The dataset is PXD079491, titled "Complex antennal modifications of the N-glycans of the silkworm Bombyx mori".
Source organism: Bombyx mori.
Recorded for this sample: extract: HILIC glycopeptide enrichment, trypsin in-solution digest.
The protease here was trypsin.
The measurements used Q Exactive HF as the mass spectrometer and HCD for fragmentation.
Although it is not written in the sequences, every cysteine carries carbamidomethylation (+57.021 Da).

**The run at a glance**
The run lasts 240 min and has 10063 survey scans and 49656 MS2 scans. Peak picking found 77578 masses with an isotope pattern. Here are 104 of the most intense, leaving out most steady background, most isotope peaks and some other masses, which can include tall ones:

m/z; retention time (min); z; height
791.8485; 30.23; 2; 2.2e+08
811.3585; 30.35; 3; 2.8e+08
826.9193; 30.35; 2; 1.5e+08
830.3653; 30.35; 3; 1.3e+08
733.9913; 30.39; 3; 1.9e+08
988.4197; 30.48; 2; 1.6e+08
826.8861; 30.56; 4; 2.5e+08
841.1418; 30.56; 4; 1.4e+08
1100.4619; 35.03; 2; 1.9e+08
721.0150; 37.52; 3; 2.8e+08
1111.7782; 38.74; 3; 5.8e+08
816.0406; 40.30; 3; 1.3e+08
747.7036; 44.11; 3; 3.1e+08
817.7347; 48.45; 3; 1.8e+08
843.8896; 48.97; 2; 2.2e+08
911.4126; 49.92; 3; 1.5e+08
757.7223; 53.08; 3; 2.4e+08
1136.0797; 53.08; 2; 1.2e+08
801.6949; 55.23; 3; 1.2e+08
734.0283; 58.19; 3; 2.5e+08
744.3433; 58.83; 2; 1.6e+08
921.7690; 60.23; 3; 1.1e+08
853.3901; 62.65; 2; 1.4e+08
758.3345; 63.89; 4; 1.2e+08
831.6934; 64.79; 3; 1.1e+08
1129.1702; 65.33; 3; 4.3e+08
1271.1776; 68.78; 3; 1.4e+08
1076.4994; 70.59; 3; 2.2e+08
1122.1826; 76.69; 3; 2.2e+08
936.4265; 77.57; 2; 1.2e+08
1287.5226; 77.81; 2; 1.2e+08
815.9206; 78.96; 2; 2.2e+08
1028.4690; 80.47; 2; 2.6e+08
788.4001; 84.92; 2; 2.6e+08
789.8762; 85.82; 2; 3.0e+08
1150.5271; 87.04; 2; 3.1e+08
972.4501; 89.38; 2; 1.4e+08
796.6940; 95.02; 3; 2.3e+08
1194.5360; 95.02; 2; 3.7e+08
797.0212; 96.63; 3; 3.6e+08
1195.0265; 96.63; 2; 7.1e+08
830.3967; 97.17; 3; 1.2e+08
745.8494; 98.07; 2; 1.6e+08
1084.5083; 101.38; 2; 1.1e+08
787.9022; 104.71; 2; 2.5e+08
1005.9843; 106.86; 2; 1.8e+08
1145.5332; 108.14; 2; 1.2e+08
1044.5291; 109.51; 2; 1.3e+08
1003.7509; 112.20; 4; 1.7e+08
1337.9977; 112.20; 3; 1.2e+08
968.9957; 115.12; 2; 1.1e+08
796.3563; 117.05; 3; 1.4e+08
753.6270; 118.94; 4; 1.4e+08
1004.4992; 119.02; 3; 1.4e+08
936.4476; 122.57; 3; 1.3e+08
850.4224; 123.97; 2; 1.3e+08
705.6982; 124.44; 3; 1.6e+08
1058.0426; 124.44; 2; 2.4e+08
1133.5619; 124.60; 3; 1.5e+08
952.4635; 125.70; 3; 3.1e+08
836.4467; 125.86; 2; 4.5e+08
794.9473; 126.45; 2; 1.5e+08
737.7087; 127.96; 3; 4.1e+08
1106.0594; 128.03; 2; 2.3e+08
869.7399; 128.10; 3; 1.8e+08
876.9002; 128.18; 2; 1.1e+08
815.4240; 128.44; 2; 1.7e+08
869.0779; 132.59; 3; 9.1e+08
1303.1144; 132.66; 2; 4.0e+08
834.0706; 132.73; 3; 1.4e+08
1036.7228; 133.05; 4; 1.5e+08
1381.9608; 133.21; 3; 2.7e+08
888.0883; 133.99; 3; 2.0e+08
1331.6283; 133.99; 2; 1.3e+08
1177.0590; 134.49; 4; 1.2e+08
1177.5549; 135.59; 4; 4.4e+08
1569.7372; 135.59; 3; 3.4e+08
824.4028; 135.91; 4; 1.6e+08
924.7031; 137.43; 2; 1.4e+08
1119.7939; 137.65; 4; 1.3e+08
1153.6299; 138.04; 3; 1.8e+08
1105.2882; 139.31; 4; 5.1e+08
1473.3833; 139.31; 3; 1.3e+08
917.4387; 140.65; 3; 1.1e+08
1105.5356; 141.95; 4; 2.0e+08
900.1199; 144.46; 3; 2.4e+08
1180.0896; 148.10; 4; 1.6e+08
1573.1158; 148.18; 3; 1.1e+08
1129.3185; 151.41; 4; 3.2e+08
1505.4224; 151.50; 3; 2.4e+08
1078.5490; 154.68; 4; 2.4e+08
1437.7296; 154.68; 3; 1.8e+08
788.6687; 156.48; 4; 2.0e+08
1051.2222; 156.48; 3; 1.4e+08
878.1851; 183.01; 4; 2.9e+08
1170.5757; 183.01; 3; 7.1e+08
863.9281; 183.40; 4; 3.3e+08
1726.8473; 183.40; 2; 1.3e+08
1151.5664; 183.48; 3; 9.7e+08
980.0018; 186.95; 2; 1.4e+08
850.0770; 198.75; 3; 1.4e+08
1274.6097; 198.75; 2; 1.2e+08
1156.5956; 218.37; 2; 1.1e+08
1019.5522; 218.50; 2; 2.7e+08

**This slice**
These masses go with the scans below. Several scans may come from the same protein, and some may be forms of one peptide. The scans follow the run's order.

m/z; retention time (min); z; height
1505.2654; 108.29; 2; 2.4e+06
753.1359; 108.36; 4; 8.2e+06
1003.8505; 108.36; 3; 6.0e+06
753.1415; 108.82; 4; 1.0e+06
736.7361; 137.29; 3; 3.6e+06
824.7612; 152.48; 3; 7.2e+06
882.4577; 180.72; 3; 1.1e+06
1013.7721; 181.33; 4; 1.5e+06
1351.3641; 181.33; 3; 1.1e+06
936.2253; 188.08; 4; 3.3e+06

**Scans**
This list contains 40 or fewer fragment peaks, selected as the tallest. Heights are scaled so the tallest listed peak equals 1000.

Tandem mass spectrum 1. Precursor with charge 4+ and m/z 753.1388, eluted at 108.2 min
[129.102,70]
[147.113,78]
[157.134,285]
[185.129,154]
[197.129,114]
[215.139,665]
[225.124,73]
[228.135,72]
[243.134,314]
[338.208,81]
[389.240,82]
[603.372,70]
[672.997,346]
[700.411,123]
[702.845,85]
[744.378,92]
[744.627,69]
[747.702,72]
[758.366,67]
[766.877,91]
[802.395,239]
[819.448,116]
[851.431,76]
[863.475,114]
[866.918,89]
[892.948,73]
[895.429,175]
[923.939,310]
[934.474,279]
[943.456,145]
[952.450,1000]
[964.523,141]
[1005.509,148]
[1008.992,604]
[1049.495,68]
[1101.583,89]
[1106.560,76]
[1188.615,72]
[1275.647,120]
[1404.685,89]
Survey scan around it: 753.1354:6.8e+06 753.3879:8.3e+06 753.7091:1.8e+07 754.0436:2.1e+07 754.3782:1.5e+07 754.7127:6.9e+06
Best candidate: AIITINEHLHQTNSETTTADSETILEK - fairly confident
Peak identities:
129.10  y1-H2O
147.11  y1
157.13  a2
185.13  b2
389.24  y3
603.37  y5
819.45  y7
851.43  b15^2+
892.95  b16-H2O^2+
934.47  y8
1005.51  y9
1106.56  y10
1404.69  y25-NH3^2+
Further peaks fit a co-eluting peptide: EILGGGEAQESSHTYGLLNQR, 3+, precursor 753.71. Ions: b2 243.13, y6 700.41, y7 863.48, y8 964.52, y9 1101.58, y10 1188.62, y11 1275.65

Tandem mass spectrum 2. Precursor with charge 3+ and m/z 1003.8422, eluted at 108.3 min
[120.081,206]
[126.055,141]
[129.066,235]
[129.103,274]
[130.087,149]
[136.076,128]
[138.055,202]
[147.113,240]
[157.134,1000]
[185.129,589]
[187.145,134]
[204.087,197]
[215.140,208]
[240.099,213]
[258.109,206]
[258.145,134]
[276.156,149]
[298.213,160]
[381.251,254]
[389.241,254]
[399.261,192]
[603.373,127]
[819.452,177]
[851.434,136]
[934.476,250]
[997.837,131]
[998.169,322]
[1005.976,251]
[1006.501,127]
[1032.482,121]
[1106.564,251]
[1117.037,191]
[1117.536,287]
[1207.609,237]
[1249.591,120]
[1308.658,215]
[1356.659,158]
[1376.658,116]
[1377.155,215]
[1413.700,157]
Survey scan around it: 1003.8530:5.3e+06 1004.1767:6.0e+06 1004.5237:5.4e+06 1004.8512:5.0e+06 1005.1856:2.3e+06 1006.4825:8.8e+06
The same neutral mass as scan 1, at another charge and at about the same time. The peaks in common include scan 1's b2, b15^2+, y1, y3, y5, y7, y8 and y10.
Best candidate: AIITINEHLHQTNSETTTADSETILEK - confident
Peak identities:
129.10  y1-H2O
130.09  y1-NH3
147.11  y1
157.13  a2
185.13  b2
187.15  int(IT-CO)
215.14  int(IT)
258.15  y2-H2O
276.16  y2
298.21  b3
381.25  b4-H2O
389.24  y3
399.26  b4
603.37  y5
819.45  y7
851.43  b15^2+
934.48  y8
997.84  precursor-H2O^3+
998.17  precursor-NH3^3+
1106.56  y10
1207.61  y11
1249.59  y22^2+
1308.66  y12
1356.66  y24^2+

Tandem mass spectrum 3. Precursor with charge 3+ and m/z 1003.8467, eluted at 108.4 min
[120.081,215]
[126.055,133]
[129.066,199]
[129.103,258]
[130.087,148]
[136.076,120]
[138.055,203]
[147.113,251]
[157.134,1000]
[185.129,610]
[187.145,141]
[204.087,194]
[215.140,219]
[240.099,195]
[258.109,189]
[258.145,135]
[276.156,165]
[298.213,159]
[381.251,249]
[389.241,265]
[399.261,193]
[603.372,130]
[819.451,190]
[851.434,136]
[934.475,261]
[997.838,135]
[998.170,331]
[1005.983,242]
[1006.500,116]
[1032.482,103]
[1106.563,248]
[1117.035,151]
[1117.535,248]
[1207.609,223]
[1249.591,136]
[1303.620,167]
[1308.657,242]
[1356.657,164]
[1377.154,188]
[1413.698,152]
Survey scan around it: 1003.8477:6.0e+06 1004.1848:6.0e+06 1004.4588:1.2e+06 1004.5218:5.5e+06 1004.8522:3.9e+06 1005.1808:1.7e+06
Same neutral mass as scan 1, at another charge and at about the same time. Shared peaks include that scan's b2, b15^2+, y1, y3, y5, y7, y8 and y10.
Best candidate: AIITINEHLHQTNSETTTADSETILEK - confident
Peak identities:
129.10  y1-H2O
130.09  y1-NH3
147.11  y1
157.13  a2
185.13  b2
187.15  int(IT-CO)
215.14  int(IT)
258.15  y2-H2O
276.16  y2
298.21  b3
381.25  b4-H2O
389.24  y3
399.26  b4
603.37  y5
819.45  y7
851.43  b15^2+
934.48  y8
997.84  precursor-H2O^3+
998.17  precursor-NH3^3+
1106.56  y10
1207.61  y11
1249.59  y22^2+
1308.66  y12
1356.66  y24^2+

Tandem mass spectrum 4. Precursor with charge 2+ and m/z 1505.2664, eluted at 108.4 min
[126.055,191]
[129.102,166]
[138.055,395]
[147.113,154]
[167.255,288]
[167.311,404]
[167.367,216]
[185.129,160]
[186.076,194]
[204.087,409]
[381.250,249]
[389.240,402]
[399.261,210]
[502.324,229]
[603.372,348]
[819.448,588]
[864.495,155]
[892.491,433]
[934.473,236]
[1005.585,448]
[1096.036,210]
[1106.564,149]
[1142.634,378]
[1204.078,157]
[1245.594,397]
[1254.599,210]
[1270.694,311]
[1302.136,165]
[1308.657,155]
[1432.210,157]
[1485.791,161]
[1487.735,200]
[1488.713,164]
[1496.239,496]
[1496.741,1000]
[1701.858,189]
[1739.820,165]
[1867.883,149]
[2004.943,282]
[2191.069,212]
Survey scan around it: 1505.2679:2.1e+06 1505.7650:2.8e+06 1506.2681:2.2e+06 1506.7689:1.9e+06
Same neutral mass as scan 3, at another charge and at about the same time. Recurring here: that scan's b4, y1, y3, y5, y7, y8, y10 and y12.
Best candidate: AIITINEHLHQTNSETTTADSETILEK - confident
Peak identities:
129.10  y1-H2O
147.11  y1
185.13  b2
381.25  b4-H2O
389.24  y3
399.26  b4
502.32  y4
603.37  y5
819.45  y7
864.50  a8
892.49  b8
934.47  y8
1096.04  b20^2+
1106.56  y10
1142.63  b10
1204.08  b22^2+
1245.59  b23-H2O^2+
1254.60  b23^2+
1270.69  b11
1302.14  b24-H2O^2+
1308.66  y12
1432.21  b26^2+
1485.79  b13
1496.24  precursor-H2O^2+
1496.74  precursor-NH3^2+
1701.86  b15
1739.82  y16
1867.88  y17
2004.94  y18
2191.07  b20

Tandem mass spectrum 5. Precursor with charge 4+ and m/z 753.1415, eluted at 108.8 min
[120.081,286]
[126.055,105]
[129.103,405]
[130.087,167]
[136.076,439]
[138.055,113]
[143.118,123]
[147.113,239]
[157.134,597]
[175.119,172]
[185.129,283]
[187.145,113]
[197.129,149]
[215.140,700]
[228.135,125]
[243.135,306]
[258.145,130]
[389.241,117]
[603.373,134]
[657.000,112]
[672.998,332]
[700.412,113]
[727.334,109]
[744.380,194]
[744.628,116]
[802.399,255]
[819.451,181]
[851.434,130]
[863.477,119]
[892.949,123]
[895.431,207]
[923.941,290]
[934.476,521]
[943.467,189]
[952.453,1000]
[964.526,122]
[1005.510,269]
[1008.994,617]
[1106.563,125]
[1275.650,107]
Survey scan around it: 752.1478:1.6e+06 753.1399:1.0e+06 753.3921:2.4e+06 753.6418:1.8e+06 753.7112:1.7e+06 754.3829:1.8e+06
Same precursor as scan 1. Shared peaks include that scan's b15^2+, y1, y3, y5, y7, y8, y9 and y10.
Best candidate: AIITINEHLHQTNSETTTADSETILEK - fairly confident
Peak identities:
129.10  y1-H2O
130.09  y1-NH3
147.11  y1
157.13  a2
185.13  b2
258.15  y2-H2O
389.24  y3
603.37  y5
819.45  y7
851.43  b15^2+
892.95  b16-H2O^2+
934.48  y8
1005.51  y9
1106.56  y10
Further peaks fit a co-eluting peptide: EILGGGEAQESSHTYGLLNQR, 3+, precursor 753.71. Ions: y1 175.12, b2 243.14, y6 700.41, y7 863.48, y8 964.53, y11 1275.65

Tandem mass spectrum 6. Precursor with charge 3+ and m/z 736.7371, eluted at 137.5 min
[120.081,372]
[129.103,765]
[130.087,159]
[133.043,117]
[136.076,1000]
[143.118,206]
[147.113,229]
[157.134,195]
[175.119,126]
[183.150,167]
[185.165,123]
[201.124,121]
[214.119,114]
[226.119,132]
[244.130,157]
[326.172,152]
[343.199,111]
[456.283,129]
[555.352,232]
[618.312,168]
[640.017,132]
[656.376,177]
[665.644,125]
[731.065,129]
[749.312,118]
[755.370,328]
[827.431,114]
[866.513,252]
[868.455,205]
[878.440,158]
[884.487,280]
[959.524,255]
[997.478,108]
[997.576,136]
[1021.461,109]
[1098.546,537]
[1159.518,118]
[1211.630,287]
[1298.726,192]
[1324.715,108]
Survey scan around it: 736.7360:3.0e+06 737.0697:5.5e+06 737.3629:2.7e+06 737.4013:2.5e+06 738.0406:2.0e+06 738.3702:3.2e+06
Best candidate: KDVLVSNQLITEIHDVQEK - confident
Peak identities:
129.10  y1-H2O
130.09  y1-NH3
147.11  y1
226.12  b2-H2O
244.13  b2
326.17  b3-NH3
343.20  b3
456.28  b4
555.35  b5
618.31  y5
731.07  precursor-NH3^3+
755.37  y6
827.43  y14^2+
868.46  y7
884.49  b8
997.58  b9
1098.55  y9
1211.63  y10
1324.72  y11

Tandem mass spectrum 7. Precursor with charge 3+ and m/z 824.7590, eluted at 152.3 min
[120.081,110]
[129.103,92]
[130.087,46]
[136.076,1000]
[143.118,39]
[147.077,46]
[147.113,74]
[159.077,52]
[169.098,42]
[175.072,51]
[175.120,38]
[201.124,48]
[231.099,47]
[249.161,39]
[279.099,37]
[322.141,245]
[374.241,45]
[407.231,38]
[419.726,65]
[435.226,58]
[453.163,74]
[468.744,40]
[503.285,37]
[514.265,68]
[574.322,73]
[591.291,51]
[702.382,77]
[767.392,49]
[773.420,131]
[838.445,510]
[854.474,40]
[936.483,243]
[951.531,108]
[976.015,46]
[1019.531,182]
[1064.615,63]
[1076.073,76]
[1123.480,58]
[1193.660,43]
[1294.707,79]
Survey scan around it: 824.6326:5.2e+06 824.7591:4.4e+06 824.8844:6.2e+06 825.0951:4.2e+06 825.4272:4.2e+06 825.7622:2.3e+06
Best candidate: TGYISNESINVTEIIPNIHETK - confident
Peak identities:
129.10  y1-H2O
130.09  y1-NH3
136.08  immonium Y
147.11  y1
159.08  b2
201.12  int(IS)
231.10  int(TE)
322.14  b3
407.23  a4
419.73  y7^2+
435.23  b4
514.27  y4
591.29  int(PNIHE)
838.45  y7
854.47  y15^2+
951.53  y8
976.02  y17^2+
1019.53  y18^2+
1064.62  y9
1076.07  y19^2+
1193.66  y10
1294.71  y11

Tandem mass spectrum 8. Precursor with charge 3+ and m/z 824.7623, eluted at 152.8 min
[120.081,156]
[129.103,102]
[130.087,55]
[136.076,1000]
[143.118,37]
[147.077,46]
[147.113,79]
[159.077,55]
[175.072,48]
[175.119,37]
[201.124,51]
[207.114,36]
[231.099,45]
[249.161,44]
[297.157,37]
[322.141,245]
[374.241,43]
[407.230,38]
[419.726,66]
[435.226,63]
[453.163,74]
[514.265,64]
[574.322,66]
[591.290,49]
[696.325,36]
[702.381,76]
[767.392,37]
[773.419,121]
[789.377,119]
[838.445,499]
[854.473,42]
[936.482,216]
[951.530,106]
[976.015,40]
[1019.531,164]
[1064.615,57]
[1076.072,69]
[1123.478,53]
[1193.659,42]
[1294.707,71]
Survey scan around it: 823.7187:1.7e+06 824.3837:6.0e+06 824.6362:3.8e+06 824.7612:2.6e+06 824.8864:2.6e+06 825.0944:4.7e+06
Same precursor as scan 7. Recurring here: scan 7's y8, y9, y10, y11, y15^2+, y17^2+, y18^2+ and y19^2+.
Best candidate: TGYISNESINVTEIIPNIHETK - confident
Peak identities:
129.10  y1-H2O
130.09  y1-NH3
136.08  immonium Y
147.11  y1
159.08  b2
201.12  int(IS)
231.10  int(TE)
322.14  b3
407.23  a4
419.73  y7^2+
435.23  b4
514.27  y4
591.29  int(PNIHE)
838.45  y7
854.47  y15^2+
951.53  y8
976.02  y17^2+
1019.53  y18^2+
1064.62  y9
1076.07  y19^2+
1193.66  y10
1294.71  y11

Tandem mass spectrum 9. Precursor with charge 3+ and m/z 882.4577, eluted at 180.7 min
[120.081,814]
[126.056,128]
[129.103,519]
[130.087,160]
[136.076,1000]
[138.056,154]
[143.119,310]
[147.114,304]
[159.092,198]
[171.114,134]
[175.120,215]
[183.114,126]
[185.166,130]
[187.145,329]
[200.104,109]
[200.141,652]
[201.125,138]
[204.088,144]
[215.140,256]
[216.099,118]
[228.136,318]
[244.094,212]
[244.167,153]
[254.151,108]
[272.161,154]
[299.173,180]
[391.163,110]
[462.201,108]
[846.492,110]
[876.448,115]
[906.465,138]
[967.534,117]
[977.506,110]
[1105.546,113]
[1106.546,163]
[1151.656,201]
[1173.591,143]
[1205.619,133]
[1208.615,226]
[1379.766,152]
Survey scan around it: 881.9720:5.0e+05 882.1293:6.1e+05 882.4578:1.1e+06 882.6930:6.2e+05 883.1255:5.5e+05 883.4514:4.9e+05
Best candidate: NIAFNEIIISTVDWHEKEDEIK as its M+2 isotope - tentative
Peak identities:
120.08  immonium F
129.10  y1-H2O
130.09  y1-NH3
147.11  y1
159.09  immonium W
200.14  a2
228.14  b2
299.17  b3
391.16  int(FNE)
462.20  int(AFNE)
1208.62  y20^2+

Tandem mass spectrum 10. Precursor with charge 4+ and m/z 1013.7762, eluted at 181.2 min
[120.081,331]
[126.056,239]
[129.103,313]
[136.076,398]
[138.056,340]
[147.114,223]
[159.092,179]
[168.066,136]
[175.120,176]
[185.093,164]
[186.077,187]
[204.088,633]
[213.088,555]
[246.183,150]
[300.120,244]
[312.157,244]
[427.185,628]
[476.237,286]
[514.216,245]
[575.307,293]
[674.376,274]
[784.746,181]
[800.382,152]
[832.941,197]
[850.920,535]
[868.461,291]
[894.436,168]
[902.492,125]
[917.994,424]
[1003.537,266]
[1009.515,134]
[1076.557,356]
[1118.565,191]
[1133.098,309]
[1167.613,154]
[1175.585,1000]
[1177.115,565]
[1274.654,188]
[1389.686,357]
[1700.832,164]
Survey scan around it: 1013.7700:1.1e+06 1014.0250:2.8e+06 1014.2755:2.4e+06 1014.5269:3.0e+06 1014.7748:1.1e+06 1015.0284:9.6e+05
Best candidate: LPDTSTANPFITGHLVAVSTEISPDVDVGDTDIVVDDVK - fairly confident
Peak identities:
120.08  immonium F
129.10  y1-H2O
147.11  y1
185.09  int(SP)
213.09  int(PD)
246.18  y2
300.12  int(SPD)
312.16  int(PDV)
427.19  int(PDVD)
476.24  y4
575.31  y5
674.38  y6
800.38  b8
832.94  b16^2+
850.92  y16^2+
868.46  b17^2+
894.44  y17^2+
902.49  y8
917.99  b18^2+
1003.54  y9
1009.52  precursor-NH3^4+
1076.56  b21^2+
1118.57  y10
1133.10  b22^2+
1167.61  b23-H2O^2+
1175.59  y11
1274.65  y12
1389.69  y13
1700.83  y16

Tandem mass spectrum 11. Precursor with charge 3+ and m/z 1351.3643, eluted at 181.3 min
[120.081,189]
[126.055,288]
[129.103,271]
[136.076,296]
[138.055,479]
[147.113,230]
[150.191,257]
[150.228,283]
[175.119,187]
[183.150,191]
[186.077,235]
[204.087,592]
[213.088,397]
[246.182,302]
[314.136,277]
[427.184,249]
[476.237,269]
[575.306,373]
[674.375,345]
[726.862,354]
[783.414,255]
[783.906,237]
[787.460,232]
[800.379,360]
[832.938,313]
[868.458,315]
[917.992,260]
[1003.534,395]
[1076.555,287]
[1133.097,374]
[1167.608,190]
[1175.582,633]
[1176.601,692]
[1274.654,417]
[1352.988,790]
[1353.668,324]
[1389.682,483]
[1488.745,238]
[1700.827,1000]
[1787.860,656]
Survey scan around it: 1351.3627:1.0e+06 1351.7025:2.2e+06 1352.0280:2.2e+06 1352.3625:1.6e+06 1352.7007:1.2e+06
Same neutral mass as scan 10, at another charge and at about the same time. The peaks in common include scan 10's y4, y5, y6, y9, y11, y12, y13 and y16.
Best candidate: LPDTSTANPFITGHLVAVSTEISPDVDVGDTDIVVDDVK - confident
Peak identities:
120.08  immonium F
129.10  y1-H2O
147.11  y1
183.15  a2
213.09  int(PD)
246.18  y2
314.14  int(PDT)
427.18  int(PDVD)
476.24  y4
575.31  y5
674.38  y6
726.86  b14^2+
787.46  y7
800.38  b8
832.94  b16^2+
868.46  b17^2+
917.99  b18^2+
1003.53  y9
1076.56  b21^2+
1133.10  b22^2+
1167.61  b23-H2O^2+
1175.58  y11
1274.65  y12
1389.68  y13
1488.75  y14
1700.83  y16
1787.86  y17

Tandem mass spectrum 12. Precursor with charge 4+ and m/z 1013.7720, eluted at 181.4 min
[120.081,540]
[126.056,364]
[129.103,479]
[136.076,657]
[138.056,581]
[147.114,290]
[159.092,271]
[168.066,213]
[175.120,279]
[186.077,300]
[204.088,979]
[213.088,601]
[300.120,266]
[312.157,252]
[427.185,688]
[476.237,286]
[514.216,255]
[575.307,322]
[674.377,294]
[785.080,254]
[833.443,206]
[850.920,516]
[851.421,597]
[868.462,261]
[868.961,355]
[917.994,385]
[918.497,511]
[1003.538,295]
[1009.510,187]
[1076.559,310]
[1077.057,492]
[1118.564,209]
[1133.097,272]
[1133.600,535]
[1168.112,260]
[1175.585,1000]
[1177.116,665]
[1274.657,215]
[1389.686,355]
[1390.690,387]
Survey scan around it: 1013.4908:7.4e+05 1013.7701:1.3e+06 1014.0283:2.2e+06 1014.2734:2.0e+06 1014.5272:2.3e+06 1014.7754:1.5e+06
The same neutral mass as scan 11, in a different charge state and at about the same time. Recurring here: that scan's y1, y4, y5, y6, y9, y11, y12 and y13.
Best candidate: LPDTSTANPFITGHLVAVSTEISPDVDVGDTDIVVDDVK - fairly confident
Peak identities:
120.08  immonium F
129.10  y1-H2O
147.11  y1
300.12  int(SPD)
312.16  int(PDV)
427.19  int(PDVD)
476.24  y4
575.31  y5
674.38  y6
850.92  y16^2+
851.42  y16^2+ isotope
868.46  b17^2+
868.96  b17^2+ isotope
917.99  b18^2+
918.50  b18^2+ isotope
1003.54  y9
1009.51  precursor-NH3^4+
1076.56  b21^2+
1077.06  b21^2+ isotope
1118.56  y10
1133.10  b22^2+
1133.60  b22^2+ isotope
1168.11  b23-NH3^2+
1175.59  y11
1274.66  y12
1389.69  y13
1390.69  y13 isotope

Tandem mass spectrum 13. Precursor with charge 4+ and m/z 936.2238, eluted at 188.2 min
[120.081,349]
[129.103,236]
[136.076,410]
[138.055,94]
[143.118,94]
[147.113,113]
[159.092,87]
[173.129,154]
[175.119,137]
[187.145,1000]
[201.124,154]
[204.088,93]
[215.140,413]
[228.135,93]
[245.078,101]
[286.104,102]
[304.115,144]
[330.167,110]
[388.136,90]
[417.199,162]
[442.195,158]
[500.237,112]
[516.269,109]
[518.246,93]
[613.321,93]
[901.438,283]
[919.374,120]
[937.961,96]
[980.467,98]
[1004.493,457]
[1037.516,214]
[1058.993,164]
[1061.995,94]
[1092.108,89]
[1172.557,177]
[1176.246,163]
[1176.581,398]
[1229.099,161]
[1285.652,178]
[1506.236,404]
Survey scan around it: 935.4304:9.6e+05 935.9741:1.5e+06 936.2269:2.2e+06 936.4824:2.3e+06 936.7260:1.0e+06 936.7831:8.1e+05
Best candidate: TISSEIVPSQEILNITEIVQHEKEEEYEYYK as its M+1 isotope - fairly confident
Peak identities:
129.10  y1-H2O
136.08  immonium Y
147.11  y1
173.13  int(IS-CO)
187.15  a2
201.12  int(IS)
215.14  b2
228.14  int(LN)
286.10  int(SSE-H2O)
304.12  int(SSE)
330.17  int(SEI)
388.14  int(EEE)
417.20  int(ISSE)
442.20  int(PSQE)
500.24  b5-H2O
518.25  b5
613.32  b6-H2O
1004.49  y24^3+
1037.52  y25^3+
1058.99  y16^2+
1172.56  y18^2+
1176.25  y29^3+
1176.58  y29^3+ isotope
1229.10  y19^2+
1285.65  y20^2+
1506.24  y24^2+

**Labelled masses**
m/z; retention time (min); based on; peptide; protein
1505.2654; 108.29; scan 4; AIITINEHLHQTNSETTTADSETILEK; Bmtitin1
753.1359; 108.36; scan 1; AIITINEHLHQTNSETTTADSETILEK; Bmtitin1
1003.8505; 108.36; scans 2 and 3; AIITINEHLHQTNSETTTADSETILEK; Bmtitin1
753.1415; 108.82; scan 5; AIITINEHLHQTNSETTTADSETILEK; Bmtitin1
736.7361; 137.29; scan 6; KDVLVSNQLITEIHDVQEK; Bmtitin1
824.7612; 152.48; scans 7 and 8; TGYISNESINVTEIIPNIHETK; Bmtitin1
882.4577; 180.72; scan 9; NIAFNEIIISTVDWHEKEDEIK as its M+2 isotope (uncertain); Bmtitin1, if the peptide is right
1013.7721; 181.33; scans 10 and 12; LPDTSTANPFITGHLVAVSTEISPDVDVGDTDIVVDDVK; Bmtitin1
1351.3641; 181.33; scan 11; LPDTSTANPFITGHLVAVSTEISPDVDVGDTDIVVDDVK; Bmtitin1
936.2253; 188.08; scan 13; TISSEIVPSQEILNITEIVQHEKEEEYEYYK as its M+1 isotope; Bmtitin1

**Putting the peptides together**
- Scans 1, 2, 3, 4, 5, 6, 7, 8, 10, 11, 12 and 13: 5 peptides of Titin-like protein (Bmtitin1, Q8T102). These scans cover residues 1848-1866, 1950-1976, 2195-2216 and 2297-2366 of its 3239 residues. Scan 9 may belong here too.